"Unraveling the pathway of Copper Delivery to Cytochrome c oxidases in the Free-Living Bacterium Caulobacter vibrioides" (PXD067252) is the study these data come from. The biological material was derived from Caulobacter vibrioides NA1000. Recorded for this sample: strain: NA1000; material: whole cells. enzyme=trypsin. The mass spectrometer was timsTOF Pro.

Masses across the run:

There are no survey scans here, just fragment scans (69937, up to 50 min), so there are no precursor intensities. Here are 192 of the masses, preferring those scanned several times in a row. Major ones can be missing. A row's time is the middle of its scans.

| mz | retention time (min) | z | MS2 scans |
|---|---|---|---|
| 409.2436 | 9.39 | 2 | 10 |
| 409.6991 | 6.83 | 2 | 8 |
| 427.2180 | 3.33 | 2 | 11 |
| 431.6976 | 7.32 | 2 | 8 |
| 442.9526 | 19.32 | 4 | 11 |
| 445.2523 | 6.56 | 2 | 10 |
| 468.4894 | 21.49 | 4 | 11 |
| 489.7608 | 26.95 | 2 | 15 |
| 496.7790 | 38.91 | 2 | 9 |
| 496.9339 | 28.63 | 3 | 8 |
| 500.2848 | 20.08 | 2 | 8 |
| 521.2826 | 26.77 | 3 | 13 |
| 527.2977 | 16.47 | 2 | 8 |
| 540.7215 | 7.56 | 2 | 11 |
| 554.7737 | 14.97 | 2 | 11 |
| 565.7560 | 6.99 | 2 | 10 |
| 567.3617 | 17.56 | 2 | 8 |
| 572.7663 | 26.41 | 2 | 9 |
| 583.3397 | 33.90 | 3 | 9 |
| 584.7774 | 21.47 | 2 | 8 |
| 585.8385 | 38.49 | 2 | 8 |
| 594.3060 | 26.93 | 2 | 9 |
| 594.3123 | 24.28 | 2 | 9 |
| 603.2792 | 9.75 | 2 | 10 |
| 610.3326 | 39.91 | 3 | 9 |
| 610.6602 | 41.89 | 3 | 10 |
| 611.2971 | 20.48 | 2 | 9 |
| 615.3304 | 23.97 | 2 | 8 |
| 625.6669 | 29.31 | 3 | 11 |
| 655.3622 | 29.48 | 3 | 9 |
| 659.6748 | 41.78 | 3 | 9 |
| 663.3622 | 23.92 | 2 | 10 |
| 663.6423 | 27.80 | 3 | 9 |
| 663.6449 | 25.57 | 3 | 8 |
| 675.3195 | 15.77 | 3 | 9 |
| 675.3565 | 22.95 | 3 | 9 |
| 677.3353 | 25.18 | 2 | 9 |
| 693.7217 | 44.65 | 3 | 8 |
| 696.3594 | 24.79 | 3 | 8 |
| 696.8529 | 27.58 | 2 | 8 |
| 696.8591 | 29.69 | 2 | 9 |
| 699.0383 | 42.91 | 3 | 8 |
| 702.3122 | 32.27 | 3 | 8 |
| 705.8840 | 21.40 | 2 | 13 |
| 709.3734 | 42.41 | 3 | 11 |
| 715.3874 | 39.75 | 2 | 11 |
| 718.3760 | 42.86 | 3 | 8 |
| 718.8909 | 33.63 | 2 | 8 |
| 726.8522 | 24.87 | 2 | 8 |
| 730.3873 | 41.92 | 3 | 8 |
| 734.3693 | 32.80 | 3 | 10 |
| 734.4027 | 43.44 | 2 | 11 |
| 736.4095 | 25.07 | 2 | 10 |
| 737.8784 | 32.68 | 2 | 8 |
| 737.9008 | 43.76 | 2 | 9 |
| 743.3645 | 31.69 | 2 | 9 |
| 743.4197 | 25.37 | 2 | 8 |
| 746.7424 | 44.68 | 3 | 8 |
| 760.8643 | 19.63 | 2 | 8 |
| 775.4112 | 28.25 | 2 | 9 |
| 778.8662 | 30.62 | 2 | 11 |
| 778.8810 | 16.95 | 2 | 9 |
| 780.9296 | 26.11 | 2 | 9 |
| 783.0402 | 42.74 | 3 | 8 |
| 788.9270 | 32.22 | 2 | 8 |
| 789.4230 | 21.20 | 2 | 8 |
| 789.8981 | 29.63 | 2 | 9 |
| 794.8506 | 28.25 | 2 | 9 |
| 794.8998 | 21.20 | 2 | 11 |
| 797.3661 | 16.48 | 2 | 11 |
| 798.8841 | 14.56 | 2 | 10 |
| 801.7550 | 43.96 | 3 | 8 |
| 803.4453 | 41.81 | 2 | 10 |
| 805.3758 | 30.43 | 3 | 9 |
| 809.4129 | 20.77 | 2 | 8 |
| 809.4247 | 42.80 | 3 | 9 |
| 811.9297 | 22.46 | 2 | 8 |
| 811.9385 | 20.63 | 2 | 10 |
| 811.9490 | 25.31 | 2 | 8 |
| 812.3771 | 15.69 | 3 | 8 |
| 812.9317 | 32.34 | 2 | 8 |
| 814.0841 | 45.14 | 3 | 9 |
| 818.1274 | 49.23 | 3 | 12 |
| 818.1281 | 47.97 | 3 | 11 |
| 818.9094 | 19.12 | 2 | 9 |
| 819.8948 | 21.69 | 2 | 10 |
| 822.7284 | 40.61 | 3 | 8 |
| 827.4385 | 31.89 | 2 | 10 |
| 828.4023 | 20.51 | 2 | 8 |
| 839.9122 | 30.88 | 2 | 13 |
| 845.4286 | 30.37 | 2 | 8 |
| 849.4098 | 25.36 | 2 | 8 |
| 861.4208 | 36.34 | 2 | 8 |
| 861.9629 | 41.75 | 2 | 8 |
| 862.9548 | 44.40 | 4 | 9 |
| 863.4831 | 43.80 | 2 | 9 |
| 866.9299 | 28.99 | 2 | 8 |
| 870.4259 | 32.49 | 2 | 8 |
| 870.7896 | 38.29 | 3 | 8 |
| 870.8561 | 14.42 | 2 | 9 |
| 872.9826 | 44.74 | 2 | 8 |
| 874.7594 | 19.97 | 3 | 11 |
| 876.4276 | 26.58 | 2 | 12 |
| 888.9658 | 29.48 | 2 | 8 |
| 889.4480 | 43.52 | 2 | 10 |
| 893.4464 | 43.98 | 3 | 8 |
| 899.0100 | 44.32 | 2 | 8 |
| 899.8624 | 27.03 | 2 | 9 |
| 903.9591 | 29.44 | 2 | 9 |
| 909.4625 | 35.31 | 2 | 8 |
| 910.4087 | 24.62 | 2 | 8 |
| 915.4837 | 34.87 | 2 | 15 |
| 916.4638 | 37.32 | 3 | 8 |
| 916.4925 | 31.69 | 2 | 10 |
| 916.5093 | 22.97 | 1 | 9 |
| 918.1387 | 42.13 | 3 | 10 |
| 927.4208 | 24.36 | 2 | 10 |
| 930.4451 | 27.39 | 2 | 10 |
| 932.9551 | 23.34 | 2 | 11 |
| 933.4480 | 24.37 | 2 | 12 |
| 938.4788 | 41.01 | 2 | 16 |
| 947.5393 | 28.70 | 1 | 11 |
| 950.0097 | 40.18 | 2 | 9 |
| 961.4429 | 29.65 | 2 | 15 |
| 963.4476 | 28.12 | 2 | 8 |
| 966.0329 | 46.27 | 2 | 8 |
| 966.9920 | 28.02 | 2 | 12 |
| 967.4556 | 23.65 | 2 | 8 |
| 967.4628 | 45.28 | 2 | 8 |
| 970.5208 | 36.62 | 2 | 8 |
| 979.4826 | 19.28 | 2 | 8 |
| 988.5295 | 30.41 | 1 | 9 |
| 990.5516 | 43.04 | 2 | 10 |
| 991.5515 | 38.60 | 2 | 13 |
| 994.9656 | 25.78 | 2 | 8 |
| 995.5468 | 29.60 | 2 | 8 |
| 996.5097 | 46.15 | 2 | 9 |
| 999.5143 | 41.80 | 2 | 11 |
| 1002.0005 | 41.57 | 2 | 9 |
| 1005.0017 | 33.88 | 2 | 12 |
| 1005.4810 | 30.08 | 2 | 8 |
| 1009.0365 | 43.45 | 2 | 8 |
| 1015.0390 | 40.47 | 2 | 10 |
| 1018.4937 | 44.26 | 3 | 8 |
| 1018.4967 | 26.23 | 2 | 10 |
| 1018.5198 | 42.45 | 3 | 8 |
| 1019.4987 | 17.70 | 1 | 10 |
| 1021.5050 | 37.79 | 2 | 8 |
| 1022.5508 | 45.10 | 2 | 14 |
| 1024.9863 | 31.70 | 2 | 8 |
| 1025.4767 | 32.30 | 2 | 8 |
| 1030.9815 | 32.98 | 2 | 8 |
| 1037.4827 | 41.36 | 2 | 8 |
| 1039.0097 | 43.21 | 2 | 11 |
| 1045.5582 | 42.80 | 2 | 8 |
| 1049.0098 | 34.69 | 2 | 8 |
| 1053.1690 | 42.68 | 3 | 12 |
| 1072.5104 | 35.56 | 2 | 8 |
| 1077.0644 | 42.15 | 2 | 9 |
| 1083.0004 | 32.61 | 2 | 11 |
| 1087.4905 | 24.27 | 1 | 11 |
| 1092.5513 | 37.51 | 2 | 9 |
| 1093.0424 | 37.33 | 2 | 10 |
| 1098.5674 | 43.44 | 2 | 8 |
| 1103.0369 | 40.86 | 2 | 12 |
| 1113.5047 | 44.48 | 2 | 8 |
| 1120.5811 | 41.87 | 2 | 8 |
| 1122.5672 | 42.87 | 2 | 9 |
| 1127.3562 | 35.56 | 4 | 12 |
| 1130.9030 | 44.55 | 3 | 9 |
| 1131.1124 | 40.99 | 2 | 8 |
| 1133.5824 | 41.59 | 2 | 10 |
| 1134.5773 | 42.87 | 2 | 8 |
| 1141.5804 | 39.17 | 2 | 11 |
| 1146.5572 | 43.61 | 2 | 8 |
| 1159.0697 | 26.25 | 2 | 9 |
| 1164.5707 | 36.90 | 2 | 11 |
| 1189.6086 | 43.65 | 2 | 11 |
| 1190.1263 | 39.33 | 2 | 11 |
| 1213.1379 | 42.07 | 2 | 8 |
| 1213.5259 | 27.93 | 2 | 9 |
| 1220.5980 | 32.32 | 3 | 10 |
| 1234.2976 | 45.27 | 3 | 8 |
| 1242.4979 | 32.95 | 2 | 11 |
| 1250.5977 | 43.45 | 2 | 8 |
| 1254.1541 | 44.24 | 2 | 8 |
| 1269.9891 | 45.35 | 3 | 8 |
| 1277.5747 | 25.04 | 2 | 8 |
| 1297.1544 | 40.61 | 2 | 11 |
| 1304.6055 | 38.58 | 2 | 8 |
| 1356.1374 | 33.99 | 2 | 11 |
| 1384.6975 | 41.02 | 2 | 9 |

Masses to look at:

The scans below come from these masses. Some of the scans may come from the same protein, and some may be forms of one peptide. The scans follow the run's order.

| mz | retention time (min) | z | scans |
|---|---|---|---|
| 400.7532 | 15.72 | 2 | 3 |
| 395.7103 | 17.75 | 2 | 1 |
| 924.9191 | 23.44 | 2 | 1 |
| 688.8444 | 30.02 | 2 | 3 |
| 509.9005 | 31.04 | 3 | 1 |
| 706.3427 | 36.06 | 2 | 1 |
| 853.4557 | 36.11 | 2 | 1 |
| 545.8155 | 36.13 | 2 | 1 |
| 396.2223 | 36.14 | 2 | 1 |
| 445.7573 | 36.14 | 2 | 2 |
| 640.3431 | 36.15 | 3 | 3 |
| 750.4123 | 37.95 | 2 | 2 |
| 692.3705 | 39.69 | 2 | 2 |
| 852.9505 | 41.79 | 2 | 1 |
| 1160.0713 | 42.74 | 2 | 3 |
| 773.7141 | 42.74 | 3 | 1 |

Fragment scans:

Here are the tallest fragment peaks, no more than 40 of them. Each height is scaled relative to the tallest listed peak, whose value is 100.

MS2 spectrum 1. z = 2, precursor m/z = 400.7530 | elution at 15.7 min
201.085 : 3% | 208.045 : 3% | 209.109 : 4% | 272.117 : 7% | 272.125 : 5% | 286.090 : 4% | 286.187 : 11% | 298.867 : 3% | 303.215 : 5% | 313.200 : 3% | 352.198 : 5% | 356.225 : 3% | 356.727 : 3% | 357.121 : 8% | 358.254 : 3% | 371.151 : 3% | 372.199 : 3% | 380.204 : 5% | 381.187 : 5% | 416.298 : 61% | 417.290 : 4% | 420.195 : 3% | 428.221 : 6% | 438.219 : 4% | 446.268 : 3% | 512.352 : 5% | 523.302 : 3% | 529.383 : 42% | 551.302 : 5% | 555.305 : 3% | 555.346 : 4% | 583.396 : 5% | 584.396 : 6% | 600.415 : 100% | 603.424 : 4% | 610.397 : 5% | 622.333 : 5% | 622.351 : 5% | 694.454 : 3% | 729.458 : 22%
Peaks accounted for: 600.415 = y5, 416.298 = y3, 529.383 = y4, 729.458 = y6, 286.187 = y2-NH3, 303.215 = y2, 583.396 = y5-NH3, 272.125 = b3, 512.352 = y4-NH3, 201.085 = b2, 356.727 = y6-NH3++, 356.225 = y6-H2O++
Proposed peptide: AEAILKR [high, 99%]
From: Pyridoxine 5'-phosphate synthase (pdxJ, B8H623)

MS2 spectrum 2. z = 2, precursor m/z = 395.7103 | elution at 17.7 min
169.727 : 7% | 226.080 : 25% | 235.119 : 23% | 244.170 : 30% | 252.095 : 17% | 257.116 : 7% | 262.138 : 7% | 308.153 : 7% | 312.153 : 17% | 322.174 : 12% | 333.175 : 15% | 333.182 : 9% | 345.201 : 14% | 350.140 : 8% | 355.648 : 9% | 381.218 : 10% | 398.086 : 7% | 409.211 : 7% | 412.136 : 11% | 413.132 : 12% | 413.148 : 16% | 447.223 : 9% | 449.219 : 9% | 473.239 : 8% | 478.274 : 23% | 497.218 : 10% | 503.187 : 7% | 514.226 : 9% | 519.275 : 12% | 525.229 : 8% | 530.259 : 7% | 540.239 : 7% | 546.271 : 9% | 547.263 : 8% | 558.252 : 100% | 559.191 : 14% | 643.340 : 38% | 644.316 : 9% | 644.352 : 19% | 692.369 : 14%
Peaks accounted for: 333.175 = y3, 644.316 = b6, 262.138 = y2
Proposed peptide: KLM[Oxidation]S[Dehydrated]ADK [very low, 20%]; else AVFDNPK [very low, 5%]; else anything else [medium, 75%]
The evidence is split between these peptides.
From: GDP-L-fucose synthase (fcl, A0A0H3C5H3), if the peptide is right

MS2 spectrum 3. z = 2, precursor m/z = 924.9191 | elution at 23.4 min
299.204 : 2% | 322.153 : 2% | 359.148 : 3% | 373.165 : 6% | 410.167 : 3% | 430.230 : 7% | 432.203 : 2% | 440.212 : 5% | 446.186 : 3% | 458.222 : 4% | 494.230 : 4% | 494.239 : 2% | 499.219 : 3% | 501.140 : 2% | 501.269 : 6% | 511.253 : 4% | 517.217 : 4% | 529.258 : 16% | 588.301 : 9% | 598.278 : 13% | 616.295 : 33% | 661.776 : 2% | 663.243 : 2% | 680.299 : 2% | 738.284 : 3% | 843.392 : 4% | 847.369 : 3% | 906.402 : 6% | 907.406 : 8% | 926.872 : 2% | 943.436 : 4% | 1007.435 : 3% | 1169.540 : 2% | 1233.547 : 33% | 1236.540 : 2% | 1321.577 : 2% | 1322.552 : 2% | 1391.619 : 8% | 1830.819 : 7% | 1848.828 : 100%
Peaks accounted for: 1848.828 = parent, 1233.547 = y11, 616.295 = b7, 529.258 = b6, 598.278 = b7-H2O, 588.301 = a7, 1391.619 = y13, 430.230 = a5, 501.269 = a6, 906.402 = y8, 440.212 = b5-H2O, 943.436 = b10, 458.222 = b5, 511.253 = b6-H2O, 1007.435 = y9, 680.299 = y6, 322.153 = y2, 1169.540 = b12, 494.239 = y4
Proposed peptide: GVSDVASPETPEGETAM[Oxidation]R [fairly high, 90%]
From: Cyclic di-GMP effector protein PopA (popA, A0A0H3C8I4)

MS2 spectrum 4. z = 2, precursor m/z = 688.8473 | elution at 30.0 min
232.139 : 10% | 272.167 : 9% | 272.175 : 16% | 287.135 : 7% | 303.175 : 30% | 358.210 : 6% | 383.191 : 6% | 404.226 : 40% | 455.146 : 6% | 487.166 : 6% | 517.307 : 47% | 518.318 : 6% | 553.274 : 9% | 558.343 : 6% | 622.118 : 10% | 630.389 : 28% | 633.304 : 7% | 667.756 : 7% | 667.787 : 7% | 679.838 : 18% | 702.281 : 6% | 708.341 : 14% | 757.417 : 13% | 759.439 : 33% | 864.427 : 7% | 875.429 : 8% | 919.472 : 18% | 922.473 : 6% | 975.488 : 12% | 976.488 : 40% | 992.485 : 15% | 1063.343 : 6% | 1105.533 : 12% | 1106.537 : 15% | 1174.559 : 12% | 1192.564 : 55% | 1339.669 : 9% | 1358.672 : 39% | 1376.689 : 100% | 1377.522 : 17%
Peaks accounted for: 1376.689 = parent, 1192.564 = y11, 517.307 = y5, 404.226 = y4, 976.488 = y9, 759.439 = y7, 303.175 = y3, 630.389 = y6, 919.472 = y8, 679.838 = parent-H2O++, 1106.537 = y10 M+1, 1105.533 = y10, 1174.559 = y11-H2O, 232.139 = y2, 553.274 = y10++, 383.191 = b4-H2O
Proposed peptide: LASEGC[Carbamidomethyl]EILTAGR [high, 99%]
From: GDP-L-fucose synthase (fcl, A0A0H3C5H3)

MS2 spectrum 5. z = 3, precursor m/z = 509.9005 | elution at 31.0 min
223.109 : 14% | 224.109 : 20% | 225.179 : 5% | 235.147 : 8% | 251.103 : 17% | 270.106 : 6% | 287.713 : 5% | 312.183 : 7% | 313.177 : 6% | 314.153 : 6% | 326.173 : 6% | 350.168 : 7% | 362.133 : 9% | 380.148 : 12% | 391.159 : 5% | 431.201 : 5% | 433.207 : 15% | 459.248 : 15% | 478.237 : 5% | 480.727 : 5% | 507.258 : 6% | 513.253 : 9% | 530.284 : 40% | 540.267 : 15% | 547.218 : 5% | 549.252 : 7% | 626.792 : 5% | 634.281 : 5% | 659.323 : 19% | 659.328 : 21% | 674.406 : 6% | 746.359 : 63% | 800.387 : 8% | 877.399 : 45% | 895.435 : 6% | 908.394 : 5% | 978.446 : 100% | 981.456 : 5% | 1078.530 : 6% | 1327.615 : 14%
Peaks accounted for: 978.446 = y8, 746.359 = y6, 877.399 = y7, 530.284 = y4, 659.328 = y5, 251.103 = internal SY, 459.248 = y3, 1327.615 = y11, 223.109 = internal SY-CO, 380.148 = internal ESY, 513.253 = y4-NH3, 362.133 = internal ESY-H2O, 270.106 = b3-H2O, 480.727 = y8-H2O++
Proposed peptide: AESYVTMSEAFHR [high, 99%]
From: Cyclic di-GMP effector protein PopA (popA, A0A0H3C8I4)

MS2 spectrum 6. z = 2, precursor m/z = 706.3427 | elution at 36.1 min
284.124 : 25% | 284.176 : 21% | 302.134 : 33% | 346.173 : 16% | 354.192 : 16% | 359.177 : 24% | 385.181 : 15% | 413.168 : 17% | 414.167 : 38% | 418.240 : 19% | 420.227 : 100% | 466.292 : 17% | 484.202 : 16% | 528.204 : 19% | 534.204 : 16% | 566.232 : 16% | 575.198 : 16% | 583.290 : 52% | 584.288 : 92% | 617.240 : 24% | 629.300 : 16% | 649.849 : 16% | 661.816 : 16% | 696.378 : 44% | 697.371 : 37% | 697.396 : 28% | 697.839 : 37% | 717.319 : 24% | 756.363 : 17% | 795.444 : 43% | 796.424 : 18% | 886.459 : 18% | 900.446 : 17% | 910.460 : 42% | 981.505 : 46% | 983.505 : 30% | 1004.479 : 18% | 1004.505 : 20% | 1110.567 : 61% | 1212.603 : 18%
Peaks accounted for: 420.227 = y3, 583.290 = y4, 981.505 = y8, 696.378 = y5, 795.444 = y6, 302.134 = b3, 284.124 = b3-H2O, 617.240 = b6, 413.168 = b4-H2O, 661.816 = y11-H2O++, 484.202 = b5-H2O
Proposed peptide: AETEADVLYC[Carbamidomethyl]LK [high, 99%]
From: dTTP/UTP pyrophosphatase (CC_2342, Q9A5V5)

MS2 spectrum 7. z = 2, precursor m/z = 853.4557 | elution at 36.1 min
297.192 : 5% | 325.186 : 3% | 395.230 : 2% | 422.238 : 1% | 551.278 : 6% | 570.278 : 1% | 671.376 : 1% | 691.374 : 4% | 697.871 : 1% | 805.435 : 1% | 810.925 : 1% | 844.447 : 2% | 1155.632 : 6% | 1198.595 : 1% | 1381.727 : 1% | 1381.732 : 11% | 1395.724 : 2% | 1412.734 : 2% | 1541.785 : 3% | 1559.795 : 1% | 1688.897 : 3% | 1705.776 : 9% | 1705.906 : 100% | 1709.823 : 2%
Peaks accounted for: 1705.906 = parent, 551.278 = b6, 1155.632 = y9, 297.192 = a4, 691.374 = y11++, 325.186 = b4, 1541.785 = b14-H2O, 395.230 = y3, 844.447 = parent-H2O++, 1412.734 = b13, 1559.795 = b14, 1198.595 = b11, 671.376 = y5, 697.871 = b13-H2O++, 1381.727 = y11, 422.238 = b5
Proposed peptide: PGGLPEPHHLYITFK [high, 99%]
From: Adapter for ClpXP proteolysis of tmRNA-tagged proteins SspB (sspB, A0A0H3C8F2)

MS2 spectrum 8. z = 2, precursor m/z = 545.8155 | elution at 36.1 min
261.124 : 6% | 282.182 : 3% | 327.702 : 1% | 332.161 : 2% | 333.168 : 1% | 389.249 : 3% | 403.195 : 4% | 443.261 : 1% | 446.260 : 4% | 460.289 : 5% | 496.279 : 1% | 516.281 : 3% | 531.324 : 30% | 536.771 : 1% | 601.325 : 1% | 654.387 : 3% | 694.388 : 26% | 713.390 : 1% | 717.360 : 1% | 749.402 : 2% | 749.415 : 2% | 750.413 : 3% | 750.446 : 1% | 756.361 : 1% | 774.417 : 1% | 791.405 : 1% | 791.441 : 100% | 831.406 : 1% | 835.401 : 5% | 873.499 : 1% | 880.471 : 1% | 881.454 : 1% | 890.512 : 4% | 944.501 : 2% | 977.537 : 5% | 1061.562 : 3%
Peaks accounted for: 791.441 = y7, 531.324 = y5, 694.388 = y6, 261.124 = internal PY, 460.289 = y4, 977.537 = y9, 403.195 = internal PYAA, 890.512 = y8, 282.182 = b3-H2O, 516.281 = internal PYAAL, 389.249 = y3, 332.161 = internal PYA, 873.499 = y8-NH3, 774.417 = y7-NH3, 443.261 = y4-NH3
Proposed peptide: LSVPYAALTR [high, 99%]
From: Adapter for ClpXP proteolysis of tmRNA-tagged proteins SspB (sspB, A0A0H3C8F2)

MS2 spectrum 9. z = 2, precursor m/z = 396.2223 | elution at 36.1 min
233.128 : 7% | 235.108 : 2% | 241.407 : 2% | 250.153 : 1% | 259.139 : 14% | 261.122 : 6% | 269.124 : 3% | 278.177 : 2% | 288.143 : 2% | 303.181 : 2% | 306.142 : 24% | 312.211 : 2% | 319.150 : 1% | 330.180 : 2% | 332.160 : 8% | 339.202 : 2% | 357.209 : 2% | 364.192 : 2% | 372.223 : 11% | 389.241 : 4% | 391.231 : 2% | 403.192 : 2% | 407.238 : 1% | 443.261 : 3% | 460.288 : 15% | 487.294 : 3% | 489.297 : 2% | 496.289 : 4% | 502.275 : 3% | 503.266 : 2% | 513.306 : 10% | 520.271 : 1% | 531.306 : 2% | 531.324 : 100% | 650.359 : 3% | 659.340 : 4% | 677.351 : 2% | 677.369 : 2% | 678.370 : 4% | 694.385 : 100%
Relative to scan 8, this peptide measures about 299.19 Da lighter. The peaks in common include scan 8's y4, y5 and y6.
Peaks accounted for: 531.324 = y5, 694.385 = y6, 306.142 = internal YAA, 460.288 = y4, 259.139 = y2-NH3, 372.223 = y3-NH3, 513.306 = y5-H2O, 332.160 = b3, 233.128 = a2, 261.122 = b2, 443.261 = y4-NH3, 677.369 = y6-NH3, 235.108 = internal YA, 403.192 = b4
Proposed peptide: PYAALTR [fairly high, 95%]
From: Adapter for ClpXP proteolysis of tmRNA-tagged proteins SspB (sspB, A0A0H3C8F2)

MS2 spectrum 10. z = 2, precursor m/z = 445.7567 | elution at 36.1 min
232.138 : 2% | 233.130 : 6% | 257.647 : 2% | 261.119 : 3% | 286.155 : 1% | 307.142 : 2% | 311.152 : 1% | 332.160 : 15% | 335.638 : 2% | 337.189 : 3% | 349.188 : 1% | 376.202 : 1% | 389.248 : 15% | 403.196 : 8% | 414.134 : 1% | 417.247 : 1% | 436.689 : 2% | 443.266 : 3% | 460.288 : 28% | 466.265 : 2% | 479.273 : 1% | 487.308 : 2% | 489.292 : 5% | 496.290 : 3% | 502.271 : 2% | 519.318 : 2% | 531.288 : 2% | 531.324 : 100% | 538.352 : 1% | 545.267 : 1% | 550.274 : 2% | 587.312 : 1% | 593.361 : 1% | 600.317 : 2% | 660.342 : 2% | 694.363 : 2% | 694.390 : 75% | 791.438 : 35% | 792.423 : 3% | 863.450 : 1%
Relative to scan 9, the neutral mass is about 99.07 Da heavier. Shared peaks include that scan's y4, y5 and y6. Shifted by that mass: that scan's b4 to 502.271 (b5 here).
Peaks accounted for: 531.324 = y5, 694.390 = y6, 791.438 = y7, 460.288 = y4, 389.248 = y3, 332.160 = internal PYA, 403.196 = internal PYAA, 443.266 = y4-NH3, 502.271 = b5
Proposed peptide: VPYAALTR [high, 99%]
From: Adapter for ClpXP proteolysis of tmRNA-tagged proteins SspB (sspB, A0A0H3C8F2)

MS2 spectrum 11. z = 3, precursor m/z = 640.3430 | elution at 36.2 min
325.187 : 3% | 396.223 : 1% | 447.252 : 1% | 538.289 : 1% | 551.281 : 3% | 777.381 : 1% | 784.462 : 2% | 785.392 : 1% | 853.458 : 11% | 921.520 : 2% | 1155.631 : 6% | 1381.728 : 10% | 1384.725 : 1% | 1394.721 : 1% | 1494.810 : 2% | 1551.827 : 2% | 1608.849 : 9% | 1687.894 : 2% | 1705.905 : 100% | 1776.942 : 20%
Peaks accounted for: 1705.905 = y15, 1776.942 = y16, 853.458 = y15++, 1381.728 = y11, 1608.849 = y14, 1155.631 = y9, 325.187 = internal PGGL, 551.281 = internal PGGLPE, 1687.894 = y15-H2O, 921.520 = y7, 1551.827 = y13, 784.462 = y6, 1494.810 = y12
Proposed peptide: AAAPGGLPEPHHLYITFK [high, 99%]
From: Adapter for ClpXP proteolysis of tmRNA-tagged proteins SspB (sspB, A0A0H3C8F2)

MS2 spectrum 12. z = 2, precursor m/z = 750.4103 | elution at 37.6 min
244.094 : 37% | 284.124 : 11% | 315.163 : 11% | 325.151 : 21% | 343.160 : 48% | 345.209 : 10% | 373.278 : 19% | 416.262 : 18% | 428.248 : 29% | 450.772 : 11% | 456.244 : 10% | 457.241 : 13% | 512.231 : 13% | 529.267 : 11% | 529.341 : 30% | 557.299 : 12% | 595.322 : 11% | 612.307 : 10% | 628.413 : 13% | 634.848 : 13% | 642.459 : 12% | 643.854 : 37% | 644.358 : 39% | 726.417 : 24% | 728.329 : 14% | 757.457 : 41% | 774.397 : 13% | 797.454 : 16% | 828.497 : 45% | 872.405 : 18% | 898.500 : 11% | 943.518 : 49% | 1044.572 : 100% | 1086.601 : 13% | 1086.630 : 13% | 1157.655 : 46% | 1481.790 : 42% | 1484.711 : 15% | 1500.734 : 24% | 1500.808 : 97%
Peaks accounted for: 1044.572 = y9, 943.518 = y8, 1157.655 = y10, 828.497 = y7, 757.457 = y6, 529.341 = y4, 325.151 = b3-NH3, 416.262 = y3, 634.848 = y11-NH3++, 628.413 = y5, 457.241 = internal NQLT
Proposed peptide: VNQLTDAEVLQIR at M+1 [fairly high, 90%]
From: Small ribosomal subunit protein uS13 (rpsM, B8H4F6)

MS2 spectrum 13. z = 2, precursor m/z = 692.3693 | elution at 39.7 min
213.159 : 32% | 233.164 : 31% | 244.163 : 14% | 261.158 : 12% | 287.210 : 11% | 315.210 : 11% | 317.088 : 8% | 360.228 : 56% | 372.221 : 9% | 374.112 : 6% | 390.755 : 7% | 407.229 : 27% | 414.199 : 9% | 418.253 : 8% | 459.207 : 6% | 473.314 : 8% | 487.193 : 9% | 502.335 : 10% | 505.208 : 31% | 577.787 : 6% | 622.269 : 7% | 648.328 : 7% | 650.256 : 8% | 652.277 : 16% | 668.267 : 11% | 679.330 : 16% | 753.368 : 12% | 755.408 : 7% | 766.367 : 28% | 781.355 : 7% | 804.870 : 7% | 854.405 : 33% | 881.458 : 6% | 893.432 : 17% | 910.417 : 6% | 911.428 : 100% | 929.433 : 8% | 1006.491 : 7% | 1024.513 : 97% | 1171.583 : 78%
Peaks accounted for: 911.428 = y8, 1024.513 = y9, 1171.583 = y10, 360.228 = b3, 854.405 = y7, 213.159 = b2, 233.164 = internal LF-CO, 407.229 = y3, 244.163 = y2, 261.158 = internal LF, 473.314 = b4, 1006.491 = y9-H2O, 577.787 = y10-NH3++
Proposed peptide: VLFLGSSC[Carbamidomethyl]IYPK [high, 99%]
From: GDP-L-fucose synthase (fcl, A0A0H3C5H3)

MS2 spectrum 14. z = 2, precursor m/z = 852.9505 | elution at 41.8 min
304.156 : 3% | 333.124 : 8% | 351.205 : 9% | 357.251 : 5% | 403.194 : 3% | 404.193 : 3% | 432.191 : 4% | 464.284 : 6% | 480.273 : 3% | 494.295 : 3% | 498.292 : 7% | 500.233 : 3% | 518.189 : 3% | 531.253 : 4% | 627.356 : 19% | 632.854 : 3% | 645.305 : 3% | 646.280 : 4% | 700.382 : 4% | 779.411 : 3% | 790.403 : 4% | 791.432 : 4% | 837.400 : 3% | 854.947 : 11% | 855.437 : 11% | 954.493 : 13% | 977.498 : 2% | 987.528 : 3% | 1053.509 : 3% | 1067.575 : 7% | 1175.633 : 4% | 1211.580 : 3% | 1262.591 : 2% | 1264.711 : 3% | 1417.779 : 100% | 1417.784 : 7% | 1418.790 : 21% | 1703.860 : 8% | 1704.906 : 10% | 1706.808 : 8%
Peaks accounted for: 1417.779 = y13, 1418.790 = y13 M+1, 627.356 = internal PGPVIY, 954.493 = y8, 1704.906 = parent, 351.205 = internal PGPV, 1067.575 = y9, 464.284 = internal PGPVI, 357.251 = y3, 700.382 = y13-H2O++, 791.432 = y7
Proposed peptide: TWPGPVIYYPSSPLK [fairly high, 90%]
From: Beta-glucosidase (CCNA_01019, A0A0H3C8F1)

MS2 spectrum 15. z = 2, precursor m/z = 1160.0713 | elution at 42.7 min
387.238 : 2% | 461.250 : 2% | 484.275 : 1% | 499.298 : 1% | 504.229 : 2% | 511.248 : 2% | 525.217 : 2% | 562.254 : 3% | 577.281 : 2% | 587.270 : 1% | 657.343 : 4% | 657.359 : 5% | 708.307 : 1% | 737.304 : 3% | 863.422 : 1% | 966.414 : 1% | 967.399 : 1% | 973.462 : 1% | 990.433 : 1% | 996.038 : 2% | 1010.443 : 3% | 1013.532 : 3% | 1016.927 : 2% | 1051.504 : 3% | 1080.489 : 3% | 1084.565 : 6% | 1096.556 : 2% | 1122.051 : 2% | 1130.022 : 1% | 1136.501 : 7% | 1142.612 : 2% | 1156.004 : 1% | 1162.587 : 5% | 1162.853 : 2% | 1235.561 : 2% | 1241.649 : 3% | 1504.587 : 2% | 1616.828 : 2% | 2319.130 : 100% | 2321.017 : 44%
Peaks accounted for: 2319.130 = parent, 1136.501 = b10, 1084.565 = y11, 657.359 = y7, 1013.532 = y10, 1235.561 = b11, 966.414 = b8
Proposed peptide: APFVC[Carbamidomethyl]EFDIGVAEVQPGEGAVK [low, 60%]; else anything else [low, 40%]
From: Cyclic di-GMP effector protein PopA (popA, A0A0H3C8I4), if the peptide is right

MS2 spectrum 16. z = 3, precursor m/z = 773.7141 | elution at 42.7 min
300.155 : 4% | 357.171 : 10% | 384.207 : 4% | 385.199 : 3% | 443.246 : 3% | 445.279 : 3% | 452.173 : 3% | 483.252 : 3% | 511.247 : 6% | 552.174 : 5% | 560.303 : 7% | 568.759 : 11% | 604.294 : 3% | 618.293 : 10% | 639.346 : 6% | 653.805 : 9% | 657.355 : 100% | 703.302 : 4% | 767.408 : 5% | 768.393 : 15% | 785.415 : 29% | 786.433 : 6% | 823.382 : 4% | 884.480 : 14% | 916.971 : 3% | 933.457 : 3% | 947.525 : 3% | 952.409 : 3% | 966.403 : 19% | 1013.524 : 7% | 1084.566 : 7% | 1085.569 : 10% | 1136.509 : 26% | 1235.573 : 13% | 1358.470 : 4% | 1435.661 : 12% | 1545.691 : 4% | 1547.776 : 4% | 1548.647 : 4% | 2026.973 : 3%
Peaks accounted for: 657.355 = y7, 785.415 = y8, 1136.509 = b10, 966.403 = b8, 768.393 = y8-NH3, 884.480 = y9, 1235.573 = b11, 1435.661 = b13, 1013.524 = y10, 1084.566 = y11, 560.303 = y6, 639.346 = y7-H2O, 511.247 = internal PGEGAV, 767.408 = y8-H2O, 552.174 = internal C[Carbamidomethyl]EFD, 300.155 = internal VAE, 384.207 = y8-H2O++
Proposed peptide: APFVC[Carbamidomethyl]EFDIGVAEVQPGEGAVK [fairly high, 90%]
From: Cyclic di-GMP effector protein PopA (popA, A0A0H3C8I4)

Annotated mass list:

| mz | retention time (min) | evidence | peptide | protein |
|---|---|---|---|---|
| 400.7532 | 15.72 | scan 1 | AEAILKR | pdxJ |
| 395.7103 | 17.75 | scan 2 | KLM[Oxidation]S[Dehydrated]ADK (only a guess) | fcl, if the peptide is right |
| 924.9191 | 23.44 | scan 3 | GVSDVASPETPEGETAM[Oxidation]R | popA |
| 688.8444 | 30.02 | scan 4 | LASEGC[Carbamidomethyl]EILTAGR | fcl |
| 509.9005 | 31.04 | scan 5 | AESYVTMSEAFHR | popA |
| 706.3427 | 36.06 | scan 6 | AETEADVLYC[Carbamidomethyl]LK | CC_2342 |
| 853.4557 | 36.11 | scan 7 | PGGLPEPHHLYITFK | sspB |
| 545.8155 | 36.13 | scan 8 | LSVPYAALTR | sspB |
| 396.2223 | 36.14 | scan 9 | PYAALTR | sspB |
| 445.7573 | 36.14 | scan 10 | VPYAALTR | sspB |
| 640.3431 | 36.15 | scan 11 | AAAPGGLPEPHHLYITFK | sspB |
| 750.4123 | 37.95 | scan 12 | VNQLTDAEVLQIR at M+1 | rpsM |
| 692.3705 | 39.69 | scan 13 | VLFLGSSC[Carbamidomethyl]IYPK | fcl |
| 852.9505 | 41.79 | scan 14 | TWPGPVIYYPSSPLK | Beta-glucosidase (A0A0H3C8F1) |
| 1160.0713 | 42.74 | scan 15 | APFVC[Carbamidomethyl]EFDIGVAEVQPGEGAVK (uncertain) | popA, if the peptide is right |
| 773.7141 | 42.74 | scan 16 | APFVC[Carbamidomethyl]EFDIGVAEVQPGEGAVK | popA |

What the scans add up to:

- Scans 3, 5 and 16: 3 peptides of Cyclic di-GMP effector protein PopA (popA, A0A0H3C8I4). These scans cover residues 232-262 and 405-426 of its 441 residues. Scan 15 may belong here too.
- Scans 4 and 13: 2 peptides of GDP-L-fucose synthase (fcl, A0A0H3C5H3). These scans cover residues 39-51 and 117-128 of its 322 residues. Scan 2 may belong here too.
- Scans 7, 8, 9, 10 and 11: 5 peptides of Adapter for ClpXP proteolysis of tmRNA-tagged proteins SspB (sspB, A0A0H3C8F2). These scans cover residues 32-49 and 100-109 of its 162 residues.